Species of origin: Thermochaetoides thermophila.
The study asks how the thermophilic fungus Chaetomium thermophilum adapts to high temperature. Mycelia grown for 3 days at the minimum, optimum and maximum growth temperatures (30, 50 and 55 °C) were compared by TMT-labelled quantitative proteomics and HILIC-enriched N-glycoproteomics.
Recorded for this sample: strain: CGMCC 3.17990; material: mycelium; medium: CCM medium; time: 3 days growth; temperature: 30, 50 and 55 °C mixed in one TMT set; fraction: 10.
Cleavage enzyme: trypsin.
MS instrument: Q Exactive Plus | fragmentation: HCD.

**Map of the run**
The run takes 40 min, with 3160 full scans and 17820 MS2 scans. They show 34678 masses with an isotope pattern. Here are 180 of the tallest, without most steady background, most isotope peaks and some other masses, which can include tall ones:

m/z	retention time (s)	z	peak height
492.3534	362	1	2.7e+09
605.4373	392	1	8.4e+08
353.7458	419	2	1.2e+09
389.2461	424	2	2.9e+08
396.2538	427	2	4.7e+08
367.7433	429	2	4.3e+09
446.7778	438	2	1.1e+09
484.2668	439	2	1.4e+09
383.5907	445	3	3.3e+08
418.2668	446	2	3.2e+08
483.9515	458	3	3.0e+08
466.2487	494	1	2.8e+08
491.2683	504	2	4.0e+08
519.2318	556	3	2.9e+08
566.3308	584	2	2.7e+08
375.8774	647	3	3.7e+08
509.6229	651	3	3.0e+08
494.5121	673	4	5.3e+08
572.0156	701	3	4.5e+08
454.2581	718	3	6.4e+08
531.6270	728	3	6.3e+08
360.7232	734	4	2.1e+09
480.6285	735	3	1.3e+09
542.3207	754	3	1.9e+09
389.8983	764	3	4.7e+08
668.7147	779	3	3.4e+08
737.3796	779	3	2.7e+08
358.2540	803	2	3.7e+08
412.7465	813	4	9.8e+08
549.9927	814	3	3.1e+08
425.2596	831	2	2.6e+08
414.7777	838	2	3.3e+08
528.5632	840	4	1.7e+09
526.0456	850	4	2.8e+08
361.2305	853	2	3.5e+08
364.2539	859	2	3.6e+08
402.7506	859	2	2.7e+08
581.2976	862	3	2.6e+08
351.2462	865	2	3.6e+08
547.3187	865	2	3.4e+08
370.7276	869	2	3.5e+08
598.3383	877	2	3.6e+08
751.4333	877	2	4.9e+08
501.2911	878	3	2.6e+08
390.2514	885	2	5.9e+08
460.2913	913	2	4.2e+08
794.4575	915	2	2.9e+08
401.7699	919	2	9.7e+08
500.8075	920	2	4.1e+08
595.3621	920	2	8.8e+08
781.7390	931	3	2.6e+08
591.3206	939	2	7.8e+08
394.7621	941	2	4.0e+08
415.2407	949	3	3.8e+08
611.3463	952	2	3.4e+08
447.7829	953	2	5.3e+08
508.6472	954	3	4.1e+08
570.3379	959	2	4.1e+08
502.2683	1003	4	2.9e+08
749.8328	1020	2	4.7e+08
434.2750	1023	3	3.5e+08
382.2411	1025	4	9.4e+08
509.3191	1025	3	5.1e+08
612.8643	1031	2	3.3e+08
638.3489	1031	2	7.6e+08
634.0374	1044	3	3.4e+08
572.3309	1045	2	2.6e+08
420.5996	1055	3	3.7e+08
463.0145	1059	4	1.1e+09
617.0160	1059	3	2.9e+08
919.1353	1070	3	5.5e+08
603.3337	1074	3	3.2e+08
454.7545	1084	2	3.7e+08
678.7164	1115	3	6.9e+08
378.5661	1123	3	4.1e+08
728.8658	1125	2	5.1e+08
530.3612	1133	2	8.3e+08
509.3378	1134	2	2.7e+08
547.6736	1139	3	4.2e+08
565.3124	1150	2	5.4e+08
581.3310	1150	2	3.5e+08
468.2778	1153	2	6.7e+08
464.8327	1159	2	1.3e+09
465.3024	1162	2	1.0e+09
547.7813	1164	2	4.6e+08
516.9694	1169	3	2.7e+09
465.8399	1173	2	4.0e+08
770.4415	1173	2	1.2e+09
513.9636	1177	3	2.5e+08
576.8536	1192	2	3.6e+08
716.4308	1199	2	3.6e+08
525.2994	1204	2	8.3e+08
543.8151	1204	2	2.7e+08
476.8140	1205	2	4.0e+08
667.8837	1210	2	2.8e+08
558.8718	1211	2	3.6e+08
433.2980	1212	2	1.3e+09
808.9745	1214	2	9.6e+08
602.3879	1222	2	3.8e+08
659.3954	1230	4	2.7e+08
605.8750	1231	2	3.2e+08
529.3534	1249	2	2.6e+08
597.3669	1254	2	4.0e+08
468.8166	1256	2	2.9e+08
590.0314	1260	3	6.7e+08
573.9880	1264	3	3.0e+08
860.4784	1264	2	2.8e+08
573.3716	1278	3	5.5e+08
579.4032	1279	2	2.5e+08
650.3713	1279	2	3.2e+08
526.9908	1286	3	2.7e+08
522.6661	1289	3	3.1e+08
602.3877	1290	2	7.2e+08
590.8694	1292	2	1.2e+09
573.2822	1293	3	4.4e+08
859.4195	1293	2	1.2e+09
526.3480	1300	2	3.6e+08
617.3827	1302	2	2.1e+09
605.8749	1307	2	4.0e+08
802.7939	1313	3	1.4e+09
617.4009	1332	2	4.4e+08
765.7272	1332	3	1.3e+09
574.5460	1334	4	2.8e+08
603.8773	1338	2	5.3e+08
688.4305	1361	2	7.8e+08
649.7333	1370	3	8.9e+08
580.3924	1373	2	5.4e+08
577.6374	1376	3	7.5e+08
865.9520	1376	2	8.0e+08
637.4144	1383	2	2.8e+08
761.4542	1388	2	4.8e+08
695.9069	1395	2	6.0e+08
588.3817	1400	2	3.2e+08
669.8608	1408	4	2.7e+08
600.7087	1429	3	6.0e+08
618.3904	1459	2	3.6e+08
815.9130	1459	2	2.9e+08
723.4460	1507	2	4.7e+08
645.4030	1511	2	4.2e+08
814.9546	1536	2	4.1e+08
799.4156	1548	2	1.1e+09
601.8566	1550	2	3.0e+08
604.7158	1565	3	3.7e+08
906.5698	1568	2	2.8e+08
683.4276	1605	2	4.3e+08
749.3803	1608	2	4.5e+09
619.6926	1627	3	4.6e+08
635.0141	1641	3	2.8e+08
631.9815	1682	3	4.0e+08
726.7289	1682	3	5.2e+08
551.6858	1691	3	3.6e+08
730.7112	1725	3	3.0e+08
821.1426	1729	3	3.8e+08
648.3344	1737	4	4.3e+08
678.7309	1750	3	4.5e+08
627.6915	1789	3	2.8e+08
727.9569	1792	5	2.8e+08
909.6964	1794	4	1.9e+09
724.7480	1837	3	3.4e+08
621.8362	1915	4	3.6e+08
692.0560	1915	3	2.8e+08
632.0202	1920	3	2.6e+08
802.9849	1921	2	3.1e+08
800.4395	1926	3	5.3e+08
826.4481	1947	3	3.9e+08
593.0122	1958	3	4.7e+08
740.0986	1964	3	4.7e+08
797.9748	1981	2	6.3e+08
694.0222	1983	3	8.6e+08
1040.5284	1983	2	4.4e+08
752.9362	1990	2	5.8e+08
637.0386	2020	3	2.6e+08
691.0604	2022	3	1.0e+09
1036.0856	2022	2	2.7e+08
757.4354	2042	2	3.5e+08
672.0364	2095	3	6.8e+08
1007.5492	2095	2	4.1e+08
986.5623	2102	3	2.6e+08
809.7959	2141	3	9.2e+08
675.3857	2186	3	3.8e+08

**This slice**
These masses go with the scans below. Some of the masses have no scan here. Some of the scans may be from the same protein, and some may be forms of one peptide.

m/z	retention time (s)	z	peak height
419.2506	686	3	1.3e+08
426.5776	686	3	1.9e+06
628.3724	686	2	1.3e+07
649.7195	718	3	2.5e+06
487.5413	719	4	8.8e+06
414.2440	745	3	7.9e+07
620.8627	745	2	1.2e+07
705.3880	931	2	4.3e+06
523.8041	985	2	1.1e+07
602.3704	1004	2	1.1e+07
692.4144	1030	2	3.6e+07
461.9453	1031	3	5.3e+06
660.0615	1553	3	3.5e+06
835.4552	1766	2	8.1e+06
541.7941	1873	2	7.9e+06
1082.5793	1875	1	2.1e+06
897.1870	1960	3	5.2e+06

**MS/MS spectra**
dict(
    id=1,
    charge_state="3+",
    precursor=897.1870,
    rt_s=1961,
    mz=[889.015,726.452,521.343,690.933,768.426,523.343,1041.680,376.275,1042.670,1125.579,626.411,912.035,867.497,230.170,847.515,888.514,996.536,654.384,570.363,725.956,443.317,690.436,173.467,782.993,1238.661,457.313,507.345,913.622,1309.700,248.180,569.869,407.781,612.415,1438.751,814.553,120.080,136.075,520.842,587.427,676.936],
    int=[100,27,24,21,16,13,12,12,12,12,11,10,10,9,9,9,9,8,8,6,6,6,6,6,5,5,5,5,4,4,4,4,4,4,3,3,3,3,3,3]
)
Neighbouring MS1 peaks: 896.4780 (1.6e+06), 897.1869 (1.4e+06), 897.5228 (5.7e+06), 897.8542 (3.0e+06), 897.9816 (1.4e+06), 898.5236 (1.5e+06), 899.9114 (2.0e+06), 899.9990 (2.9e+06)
Marked peaks: y1 +K[TMT6plex] (376.275), y2 +F (523.343), y3 +M (654.384), y4 +N (768.426), y5 +V (867.497), y6 +E (996.536), y7 +E (1125.579), y8 +I (1238.661), y9 +A (1309.700), y10 +Q[Deamidated] (1438.751), b1 +[TMT6plex]-K[TMT6plex] (587.427), b3 +LN (814.553), b3 2+ (407.781), b4 +V (913.622), b4 2+ (457.313), b5 +Q (1041.680), b5 2+ (521.343), b6 2+ +P (569.869), b7 2+ +I (626.411), b8 2+ +Q[Deamidated] (690.933), b9 2+ +A (726.452), b10 2+ +I (782.993), b11 2+ +E (847.515), b12 2+ +E (912.035), Imm-F (120.080), intact tag (230.170)
Top candidate: [TMT6plex]-K[TMT6plex]LNVQPIQ[Deamidated]AIEEVNMFK[TMT6plex] (99%)

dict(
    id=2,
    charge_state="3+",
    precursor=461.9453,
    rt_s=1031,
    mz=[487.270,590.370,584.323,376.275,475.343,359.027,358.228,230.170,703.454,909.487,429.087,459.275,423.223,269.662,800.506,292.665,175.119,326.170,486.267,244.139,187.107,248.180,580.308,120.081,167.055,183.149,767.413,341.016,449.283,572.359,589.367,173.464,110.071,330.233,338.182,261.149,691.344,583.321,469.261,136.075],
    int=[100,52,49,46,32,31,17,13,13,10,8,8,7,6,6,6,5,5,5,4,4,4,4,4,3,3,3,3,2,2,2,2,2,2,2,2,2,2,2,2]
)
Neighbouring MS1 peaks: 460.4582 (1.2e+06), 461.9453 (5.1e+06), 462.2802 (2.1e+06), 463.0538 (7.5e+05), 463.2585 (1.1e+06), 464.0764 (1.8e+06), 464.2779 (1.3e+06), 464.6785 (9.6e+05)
Marked peaks: y1 +K[TMT6plex] (376.275), y2 +V (475.343), y3 +D (590.370), y4 +L (703.454), y5 +P (800.506), y6 2+ +P (449.283), b1 +[TMT6plex]-Q (358.228), b2 +E (487.270), b3 +P (584.323), b6 +PLD (909.487), y3-H2O (572.359), b2-H2O (469.261), a1 (330.233), a2 (459.275), internal-PLD (326.170), internal-PPLD (423.223), intact tag (230.170)
Top candidate: [TMT6plex]-QEPPLDVK[TMT6plex] (99%)

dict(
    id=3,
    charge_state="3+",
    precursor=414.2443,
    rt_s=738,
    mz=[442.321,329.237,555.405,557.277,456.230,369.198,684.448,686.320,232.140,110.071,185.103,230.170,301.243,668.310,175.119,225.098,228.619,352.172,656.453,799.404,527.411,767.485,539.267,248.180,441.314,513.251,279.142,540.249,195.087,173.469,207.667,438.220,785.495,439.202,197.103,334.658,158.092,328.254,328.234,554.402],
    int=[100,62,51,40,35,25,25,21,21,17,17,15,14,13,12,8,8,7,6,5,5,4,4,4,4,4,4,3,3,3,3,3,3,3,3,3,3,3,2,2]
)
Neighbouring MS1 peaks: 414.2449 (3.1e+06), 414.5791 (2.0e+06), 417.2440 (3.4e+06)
Marked peaks: y1 +R (175.119), y2 +G (232.140), y3 +H (369.198), y3 2+ (185.103), y4 +S (456.230), y4 2+ (228.619), y5 +T (557.277), y5 2+ (279.142), y6 +E (686.320), y7 +L (799.404), b1 +[TMT6plex]-V (329.237), b2 +I (442.321), b3 +L (555.405), b4 +E (684.448), b5 +T (785.495), y1-NH3 (158.092), y3-NH3 (352.172), y4-H2O (438.220), y4-NH3 (439.202), y5-H2O (539.267), y5-NH3 (540.249), y6-H2O (668.310), y6-H2O 2+ (334.658), b5-H2O (767.485), a1 (301.243), a3 (527.411), a4 (656.453), internal-HG (195.087), internal-SH-CO (197.103), internal-SH (225.098), Imm-H (110.071), intact tag (230.170)
Top candidate: [TMT6plex]-VILETSHGR (99%)

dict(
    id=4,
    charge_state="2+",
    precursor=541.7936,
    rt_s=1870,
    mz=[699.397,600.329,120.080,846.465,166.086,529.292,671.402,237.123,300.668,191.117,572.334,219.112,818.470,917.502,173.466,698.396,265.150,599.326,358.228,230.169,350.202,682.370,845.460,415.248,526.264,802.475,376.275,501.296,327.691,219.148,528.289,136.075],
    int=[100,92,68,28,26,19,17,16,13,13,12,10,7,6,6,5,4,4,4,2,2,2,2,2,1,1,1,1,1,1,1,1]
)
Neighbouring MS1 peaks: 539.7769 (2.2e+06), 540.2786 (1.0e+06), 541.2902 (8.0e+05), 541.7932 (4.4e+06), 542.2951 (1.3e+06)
Marked peaks: y1 +F (166.086), y2 +A (237.123), b1 +[TMT6plex]-Q (358.228), b2 +G (415.248), b3 +N (529.292), b4 +A (600.329), b5 +V (699.397), b6 +F (846.465), b7 +A (917.502), y2-H2O (219.112), b5-NH3 (682.370), a3 (501.296), a4 (572.334), a5 (671.402), a6 (818.470), Imm-F (120.080), intact tag (230.169)
Top candidate: [TMT6plex]-QGNAVFAF (99%)

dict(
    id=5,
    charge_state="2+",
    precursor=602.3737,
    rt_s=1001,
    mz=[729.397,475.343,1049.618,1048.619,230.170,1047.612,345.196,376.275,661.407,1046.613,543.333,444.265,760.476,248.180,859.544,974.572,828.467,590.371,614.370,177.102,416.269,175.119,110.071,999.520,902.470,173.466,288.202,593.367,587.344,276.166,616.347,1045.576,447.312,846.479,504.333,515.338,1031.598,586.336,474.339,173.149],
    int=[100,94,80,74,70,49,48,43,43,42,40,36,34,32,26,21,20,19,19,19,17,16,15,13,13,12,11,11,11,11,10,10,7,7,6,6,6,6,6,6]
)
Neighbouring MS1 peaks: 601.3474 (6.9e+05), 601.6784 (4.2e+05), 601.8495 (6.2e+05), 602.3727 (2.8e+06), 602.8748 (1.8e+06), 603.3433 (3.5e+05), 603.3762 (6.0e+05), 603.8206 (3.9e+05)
Marked peaks: y1 +K[TMT6plex] (376.275), y2 +V (475.343), y3 +D (590.371), y4 +A (661.407), y5 +V (760.476), y6 +V (859.544), b1 +[TMT6plex]-D (345.196), b2 +V (444.265), b3 +V (543.333), b4 +A (614.370), b5 +D (729.397), b6 +V (828.467), a2 (416.269), a3 (515.338), p-H2O 2+ (593.367), intact tag (230.170)
Top candidate: [TMT6plex]-DVVADVK[TMT6plex] (90%)

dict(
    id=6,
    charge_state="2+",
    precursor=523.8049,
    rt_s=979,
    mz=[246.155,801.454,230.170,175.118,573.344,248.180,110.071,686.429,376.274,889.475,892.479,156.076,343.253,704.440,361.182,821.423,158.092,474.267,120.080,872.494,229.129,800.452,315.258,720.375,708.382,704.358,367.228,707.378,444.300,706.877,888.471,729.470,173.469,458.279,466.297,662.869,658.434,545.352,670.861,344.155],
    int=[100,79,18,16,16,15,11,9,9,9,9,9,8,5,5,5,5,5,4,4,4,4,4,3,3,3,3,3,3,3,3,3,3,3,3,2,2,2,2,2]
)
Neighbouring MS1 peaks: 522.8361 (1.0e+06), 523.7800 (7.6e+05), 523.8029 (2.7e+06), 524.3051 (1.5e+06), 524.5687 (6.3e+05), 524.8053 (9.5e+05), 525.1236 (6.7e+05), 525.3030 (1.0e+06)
Marked peaks: y1 +R (175.118), y2 +A (246.155), y3 +N[Deamidated] (361.182), y4 +L (474.267), y6 +TE (704.358), b1 +[TMT6plex]-L (343.253), b2 +T (444.300), b3 +E (573.344), b4 +L (686.429), b5 +N[Deamidated] (801.454), b6 +A (872.494), y1-NH3 (158.092), y2-NH3 (229.129), y3-NH3 (344.155), a1 (315.258), a3 (545.352), a4 (658.434), intact tag (230.170)
Top candidate: [TMT6plex]-LTELN[Deamidated]AR (99%)

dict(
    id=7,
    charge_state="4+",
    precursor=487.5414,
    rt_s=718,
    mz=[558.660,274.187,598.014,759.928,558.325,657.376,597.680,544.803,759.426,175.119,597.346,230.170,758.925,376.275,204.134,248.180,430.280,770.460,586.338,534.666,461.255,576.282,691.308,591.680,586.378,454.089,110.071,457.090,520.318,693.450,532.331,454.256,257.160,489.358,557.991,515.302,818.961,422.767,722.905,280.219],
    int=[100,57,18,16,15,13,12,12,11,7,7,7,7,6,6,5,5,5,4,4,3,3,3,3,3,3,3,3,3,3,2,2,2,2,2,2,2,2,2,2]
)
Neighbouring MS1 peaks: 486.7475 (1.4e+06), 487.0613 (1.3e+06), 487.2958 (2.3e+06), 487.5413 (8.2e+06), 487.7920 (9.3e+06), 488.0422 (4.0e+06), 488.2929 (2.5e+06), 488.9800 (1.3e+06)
Marked peaks: y1 +R (175.119), y2 +V (274.187), y5 2+ +LK[TMT6plex]D (430.280), b3 2+ +[TMT6plex]-K[TMT6plex]QE (422.767), b5 2+ +ED (544.803), b7 3+ +LK[TMT6plex] (520.318), b8 3+ +D (558.660), b9 3+ +V (591.680), y2-NH3 (257.160), internal-DLK[TMT6plex] (586.378), intact tag (230.170)
Top candidate: [TMT6plex]-K[TMT6plex]QEEDLK[TMT6plex]DVR (98%)

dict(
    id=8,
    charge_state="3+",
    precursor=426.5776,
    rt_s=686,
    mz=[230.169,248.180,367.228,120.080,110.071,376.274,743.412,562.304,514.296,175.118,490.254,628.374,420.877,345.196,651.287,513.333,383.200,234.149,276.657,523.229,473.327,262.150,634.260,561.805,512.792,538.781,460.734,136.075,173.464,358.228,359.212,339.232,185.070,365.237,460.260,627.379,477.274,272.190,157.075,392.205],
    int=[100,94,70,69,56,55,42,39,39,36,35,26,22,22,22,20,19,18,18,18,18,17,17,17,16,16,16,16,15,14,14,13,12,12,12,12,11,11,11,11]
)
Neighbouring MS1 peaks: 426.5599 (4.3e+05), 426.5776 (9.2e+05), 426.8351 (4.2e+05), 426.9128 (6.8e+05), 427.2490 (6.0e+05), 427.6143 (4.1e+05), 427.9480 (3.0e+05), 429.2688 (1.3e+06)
Marked peaks: y1 +K[TMT6plex] (376.274), y2 +H (513.333), y6 2+ (460.260), b1 +[TMT6plex]-E (359.212), Imm-H (110.071), intact tag (230.169)
Top candidate: [TMT6plex]-EIGVDHK[TMT6plex] plus a sodium ion in place of a proton (+21.982 Da), site not determined (30%)

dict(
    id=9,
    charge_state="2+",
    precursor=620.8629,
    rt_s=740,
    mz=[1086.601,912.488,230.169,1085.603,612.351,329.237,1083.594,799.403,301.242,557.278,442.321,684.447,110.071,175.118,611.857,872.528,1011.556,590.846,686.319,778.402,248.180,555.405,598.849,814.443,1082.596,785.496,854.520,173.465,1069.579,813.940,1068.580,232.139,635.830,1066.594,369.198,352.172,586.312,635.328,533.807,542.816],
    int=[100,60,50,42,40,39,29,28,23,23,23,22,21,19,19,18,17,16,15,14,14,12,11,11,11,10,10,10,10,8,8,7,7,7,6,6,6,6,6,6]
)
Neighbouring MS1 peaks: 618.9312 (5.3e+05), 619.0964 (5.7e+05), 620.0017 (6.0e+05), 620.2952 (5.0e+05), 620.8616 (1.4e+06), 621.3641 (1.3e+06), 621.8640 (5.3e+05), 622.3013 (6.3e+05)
Same neutral mass as scan 3, in a different charge state and at about the same time. Shared peaks include that scan's b4, b5, y1, y2, y3, y5, y6 and y7.
Marked peaks: y1 +R (175.118), y2 +G (232.139), y3 +H (369.198), y5 +TS (557.278), y6 +E (686.319), y7 +L (799.403), y8 +I (912.488), b1 +[TMT6plex]-V (329.237), b2 +I (442.321), b3 +L (555.405), b4 +E (684.447), b5 +T (785.496), b6 +S (872.528), b8 2+ +HG (533.807), y3-NH3 (352.172), b6-H2O (854.520), a1 (301.242), p-H2O 2+ (611.857), p-NH3 2+ (612.351), Imm-H (110.071), intact tag (230.169)
Top candidate: [TMT6plex]-VILETSHGR (99%)

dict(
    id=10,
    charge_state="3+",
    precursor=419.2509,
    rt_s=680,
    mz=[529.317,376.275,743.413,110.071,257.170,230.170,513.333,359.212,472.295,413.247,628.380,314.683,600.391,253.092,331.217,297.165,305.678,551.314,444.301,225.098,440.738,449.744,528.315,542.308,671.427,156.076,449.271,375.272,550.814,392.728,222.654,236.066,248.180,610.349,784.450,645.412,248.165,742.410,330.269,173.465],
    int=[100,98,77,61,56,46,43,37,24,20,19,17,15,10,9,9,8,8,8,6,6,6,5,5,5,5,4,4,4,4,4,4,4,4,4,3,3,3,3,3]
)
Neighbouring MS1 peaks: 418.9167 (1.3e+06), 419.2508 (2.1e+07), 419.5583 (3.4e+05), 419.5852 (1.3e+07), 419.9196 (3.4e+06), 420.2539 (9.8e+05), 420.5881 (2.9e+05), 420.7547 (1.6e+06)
Marked peaks: y1 +K[TMT6plex] (376.275), y2 +H (513.333), y2 2+ (257.170), y3 2+ +D (314.683), y5 +GV (784.450), y5 2+ (392.728), y6 2+ +I (449.271), b1 +[TMT6plex]-E (359.212), b2 +I (472.295), b3 +G (529.317), b4 +V (628.380), b5 +D (743.413), b6 2+ +H (440.738), y3-H2O (610.349), y3-H2O 2+ (305.678), a1 (331.217), a2 (444.301), a4 (600.391), p-H2O 3+ (413.247), internal-DH-CO (225.098), internal-DH (253.092), Imm-H (110.071), intact tag (230.170)
Top candidate: [TMT6plex]-EIGVDHK[TMT6plex] (99%)

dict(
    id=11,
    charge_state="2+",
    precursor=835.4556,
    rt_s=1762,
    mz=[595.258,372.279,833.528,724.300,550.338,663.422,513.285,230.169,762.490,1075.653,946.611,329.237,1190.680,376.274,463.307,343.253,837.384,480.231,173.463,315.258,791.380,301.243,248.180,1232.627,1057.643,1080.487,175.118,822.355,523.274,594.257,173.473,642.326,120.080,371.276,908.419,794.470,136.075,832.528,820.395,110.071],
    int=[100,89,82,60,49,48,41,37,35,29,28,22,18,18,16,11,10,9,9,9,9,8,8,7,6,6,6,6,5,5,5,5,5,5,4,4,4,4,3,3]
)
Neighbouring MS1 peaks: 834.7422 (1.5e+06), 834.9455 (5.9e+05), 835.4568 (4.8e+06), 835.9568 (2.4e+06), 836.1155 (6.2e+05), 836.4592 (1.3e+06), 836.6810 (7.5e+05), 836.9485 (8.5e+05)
Marked peaks: y1 +K[TMT6plex] (376.274), y2 +S (463.307), y3 +S (550.338), y4 +I (663.422), y5 +V (762.490), y6 +A (833.528), y7 +I (946.611), y8 +E (1075.653), y9 +D (1190.680), b1 +[TMT6plex]-V (329.237), b2 +C[Trioxidation] (480.231), b3 +D (595.258), b4 +E (724.300), b5 +I (837.384), b6 +A (908.419), y8-H2O (1057.643), a1 (301.243), intact tag (230.169)
Top candidate: [TMT6plex]-VC[Trioxidation]DEIAVISSK[TMT6plex] (90%)

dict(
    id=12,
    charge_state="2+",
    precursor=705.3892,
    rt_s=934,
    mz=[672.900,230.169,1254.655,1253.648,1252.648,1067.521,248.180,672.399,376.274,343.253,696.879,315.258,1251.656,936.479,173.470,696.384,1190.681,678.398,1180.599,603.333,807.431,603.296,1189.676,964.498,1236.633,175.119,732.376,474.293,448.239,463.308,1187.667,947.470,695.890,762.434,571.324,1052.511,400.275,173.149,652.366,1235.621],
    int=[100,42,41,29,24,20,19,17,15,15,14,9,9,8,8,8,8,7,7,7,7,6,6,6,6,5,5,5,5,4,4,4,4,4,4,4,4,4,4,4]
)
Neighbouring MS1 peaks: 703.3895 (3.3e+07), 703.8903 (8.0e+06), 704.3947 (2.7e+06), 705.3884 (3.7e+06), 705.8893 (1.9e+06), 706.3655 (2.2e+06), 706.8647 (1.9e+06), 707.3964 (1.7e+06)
Marked peaks: y1 +K[TMT6plex] (376.274), y2 +S (463.308), y4 +TN (678.398), y5 +E (807.431), y6 +E (936.479), y7 +M (1067.521), b1 +[TMT6plex]-I (343.253), b2 +M (474.293), b3 +E (603.333), b4 +E (732.376), b6 +TN (947.470), a1 (315.258), p-H2O 2+ (696.384), p-NH3 2+ (696.879), intact tag (230.169)
Top candidate: [TMT6plex]-IMEETNSK[TMT6plex] (99%)

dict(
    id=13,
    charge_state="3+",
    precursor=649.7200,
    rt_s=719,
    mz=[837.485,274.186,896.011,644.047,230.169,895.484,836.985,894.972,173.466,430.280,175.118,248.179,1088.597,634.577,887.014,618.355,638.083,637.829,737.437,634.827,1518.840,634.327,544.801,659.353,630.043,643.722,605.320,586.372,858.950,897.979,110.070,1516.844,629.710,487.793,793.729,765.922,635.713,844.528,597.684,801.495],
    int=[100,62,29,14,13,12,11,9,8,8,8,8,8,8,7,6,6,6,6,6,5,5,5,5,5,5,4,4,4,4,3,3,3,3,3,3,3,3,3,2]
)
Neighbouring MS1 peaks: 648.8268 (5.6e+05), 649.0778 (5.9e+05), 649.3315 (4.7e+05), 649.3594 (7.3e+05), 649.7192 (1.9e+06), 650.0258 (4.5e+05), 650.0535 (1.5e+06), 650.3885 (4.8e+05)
The same neutral mass as scan 7, at another charge and at about the same time. The peaks in common include that scan's b5 2+, y1, y2 and y5 2+.
Marked peaks: y1 +R (175.118), y2 +V (274.186), y5 2+ +LK[TMT6plex]D (430.280), y6 2+ +D (487.793), b3 +[TMT6plex]-K[TMT6plex]QE (844.528), b5 +ED (1088.597), b5 2+ (544.801), b8 2+ +LK[TMT6plex]D (837.485), b9 2+ +V (887.014), p-NH3 3+ (644.047), internal-DLK[TMT6plex] (586.372), intact tag (230.169)
Top candidate: [TMT6plex]-K[TMT6plex]QEEDLK[TMT6plex]DVR (99%)

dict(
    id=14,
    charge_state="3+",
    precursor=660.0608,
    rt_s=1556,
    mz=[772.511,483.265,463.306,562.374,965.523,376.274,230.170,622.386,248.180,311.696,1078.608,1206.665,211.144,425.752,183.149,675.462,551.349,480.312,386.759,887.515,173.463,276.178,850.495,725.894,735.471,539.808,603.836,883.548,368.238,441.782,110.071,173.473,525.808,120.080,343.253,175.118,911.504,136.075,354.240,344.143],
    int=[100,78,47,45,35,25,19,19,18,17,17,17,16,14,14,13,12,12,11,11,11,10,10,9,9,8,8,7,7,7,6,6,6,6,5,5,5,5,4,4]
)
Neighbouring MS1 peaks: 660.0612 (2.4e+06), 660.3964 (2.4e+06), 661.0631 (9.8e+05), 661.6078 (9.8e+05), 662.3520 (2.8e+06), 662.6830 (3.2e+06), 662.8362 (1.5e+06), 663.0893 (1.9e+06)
Marked peaks: y1 +K[TMT6plex] (376.274), y2 +S (463.306), y3 +V (562.374), y4 +L (675.462), y5 +P (772.511), y5 2+ (386.759), b1 +[TMT6plex]-I (343.253), b2 +H (480.312), b3 +A (551.349), b3 2+ (276.178), b4 +A (622.386), b4 2+ (311.696), b5 +I (735.471), b5 2+ (368.238), b6 +D (850.495), b6 2+ (425.752), b7 +D (965.523), b7 2+ (483.265), b8 +L (1078.608), b8 2+ (539.808), b9 +Q (1206.665), b9 2+ (603.836), y6-NH3 (883.548), y6-H2O 2+ (441.782), internal-PL-CO (183.149), internal-PL (211.144), internal-IDD (344.143), Imm-H (110.071), intact tag (230.170)
Top candidate: [TMT6plex]-IHAAIDDLQPLVSK[TMT6plex] (99%)

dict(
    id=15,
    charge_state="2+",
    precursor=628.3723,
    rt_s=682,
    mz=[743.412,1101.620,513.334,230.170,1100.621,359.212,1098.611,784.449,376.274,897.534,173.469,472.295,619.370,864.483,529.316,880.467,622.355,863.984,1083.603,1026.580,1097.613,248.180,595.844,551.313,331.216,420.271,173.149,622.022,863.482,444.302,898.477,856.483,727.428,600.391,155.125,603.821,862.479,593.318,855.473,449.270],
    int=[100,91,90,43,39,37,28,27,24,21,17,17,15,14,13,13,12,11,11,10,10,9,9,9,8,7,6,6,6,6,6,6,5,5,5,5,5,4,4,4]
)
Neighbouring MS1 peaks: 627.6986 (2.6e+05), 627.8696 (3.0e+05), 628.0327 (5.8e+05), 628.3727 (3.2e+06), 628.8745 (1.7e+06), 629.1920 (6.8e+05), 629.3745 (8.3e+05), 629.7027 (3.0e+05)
Same neutral mass as scan 10, in a different charge state and at about the same time. Shared peaks include that scan's b1, b2, b3, b5, y1, y2, y5 and y6 2+.
Marked peaks: y1 +K[TMT6plex] (376.274), y2 +H (513.334), y4 +VD (727.428), y5 +G (784.449), y6 +I (897.534), y6 2+ (449.270), b1 +[TMT6plex]-E (359.212), b2 +I (472.295), b3 +G (529.316), b5 +VD (743.412), b6 +H (880.467), a1 (331.216), a2 (444.302), p-H2O 2+ (619.370), intact tag (230.170)
Top candidate: [TMT6plex]-EIGVDHK[TMT6plex] (98%)

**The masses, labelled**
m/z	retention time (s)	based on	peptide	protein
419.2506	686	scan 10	[TMT6plex]-EIGVDHK[TMT6plex]	Dl-glycerol-3-phosphatase-like protein (G0SEW4)
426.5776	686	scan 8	[TMT6plex]-EIGVDHK[TMT6plex] and a sodium ion in place of a proton (+21.982 Da), position not fixed by the fragments (only a guess)	Dl-glycerol-3-phosphatase-like protein (G0SEW4), if the peptide is right
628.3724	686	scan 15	[TMT6plex]-EIGVDHK[TMT6plex]	Dl-glycerol-3-phosphatase-like protein (G0SEW4)
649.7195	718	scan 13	[TMT6plex]-K[TMT6plex]QEEDLK[TMT6plex]DVR	Structural maintenance of chromosomes protein (G0S6B9)
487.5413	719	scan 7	[TMT6plex]-K[TMT6plex]QEEDLK[TMT6plex]DVR	Structural maintenance of chromosomes protein (G0S6B9)
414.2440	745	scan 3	[TMT6plex]-VILETSHGR	Dl-glycerol-3-phosphatase-like protein (G0SEW4)
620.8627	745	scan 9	[TMT6plex]-VILETSHGR	Dl-glycerol-3-phosphatase-like protein (G0SEW4)
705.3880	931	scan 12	[TMT6plex]-IMEETNSK[TMT6plex]	Structural maintenance of chromosomes protein (G0S6B9)
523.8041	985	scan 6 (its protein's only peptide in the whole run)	[TMT6plex]-LTELN[Deamidated]AR	Guanine nucleotide-binding protein subunit gamma (G0SHB0) (rests on one peptide)
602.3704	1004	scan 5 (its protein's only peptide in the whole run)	[TMT6plex]-DVVADVK[TMT6plex]	RNA helicase (G0S512) (rests on one peptide)
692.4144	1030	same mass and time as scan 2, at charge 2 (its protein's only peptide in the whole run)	[TMT6plex]-QEPPLDVK[TMT6plex]	Putative VAMP-associated protein (G0SEG6) (rests on one peptide)
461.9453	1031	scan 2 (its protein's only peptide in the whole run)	[TMT6plex]-QEPPLDVK[TMT6plex]	Putative VAMP-associated protein (G0SEG6) (rests on one peptide)
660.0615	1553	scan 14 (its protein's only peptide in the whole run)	[TMT6plex]-IHAAIDDLQPLVSK[TMT6plex]	HECT-type E3 ubiquitin transferase (G0RY44) (rests on one peptide)
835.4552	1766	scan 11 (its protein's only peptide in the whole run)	[TMT6plex]-VC[Trioxidation]DEIAVISSK[TMT6plex]	40S ribosomal protein S17-like protein (G0S871) (rests on one peptide)
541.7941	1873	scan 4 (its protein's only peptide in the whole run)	[TMT6plex]-QGNAVFAF	Putative lipid transfer protein (G0SDP8) (rests on one peptide)
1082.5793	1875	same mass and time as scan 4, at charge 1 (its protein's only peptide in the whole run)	[TMT6plex]-QGNAVFAF	Putative lipid transfer protein (G0SDP8) (rests on one peptide)
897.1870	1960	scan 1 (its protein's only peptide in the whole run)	[TMT6plex]-K[TMT6plex]LNVQPIQ[Deamidated]AIEEVNMFK[TMT6plex]	Nascent polypeptide-associated complex subunit beta (G0S1Q0) (rests on one peptide)

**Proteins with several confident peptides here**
- Scans 3, 9, 10 and 15: 2 peptides of Dl-glycerol-3-phosphatase-like protein (CTHT_0059930, G0SEW4, Chaetomium thermophilum). These scans cover residues 45-60 of its 253 residues. Scan 8 may belong here too.
- Scans 7, 12 and 13: 2 peptides of Structural maintenance of chromosomes protein (CTHT_0026200, G0S6B9, Chaetomium thermophilum). These scans cover residues 178-185 and 325-334 of its 1207 residues.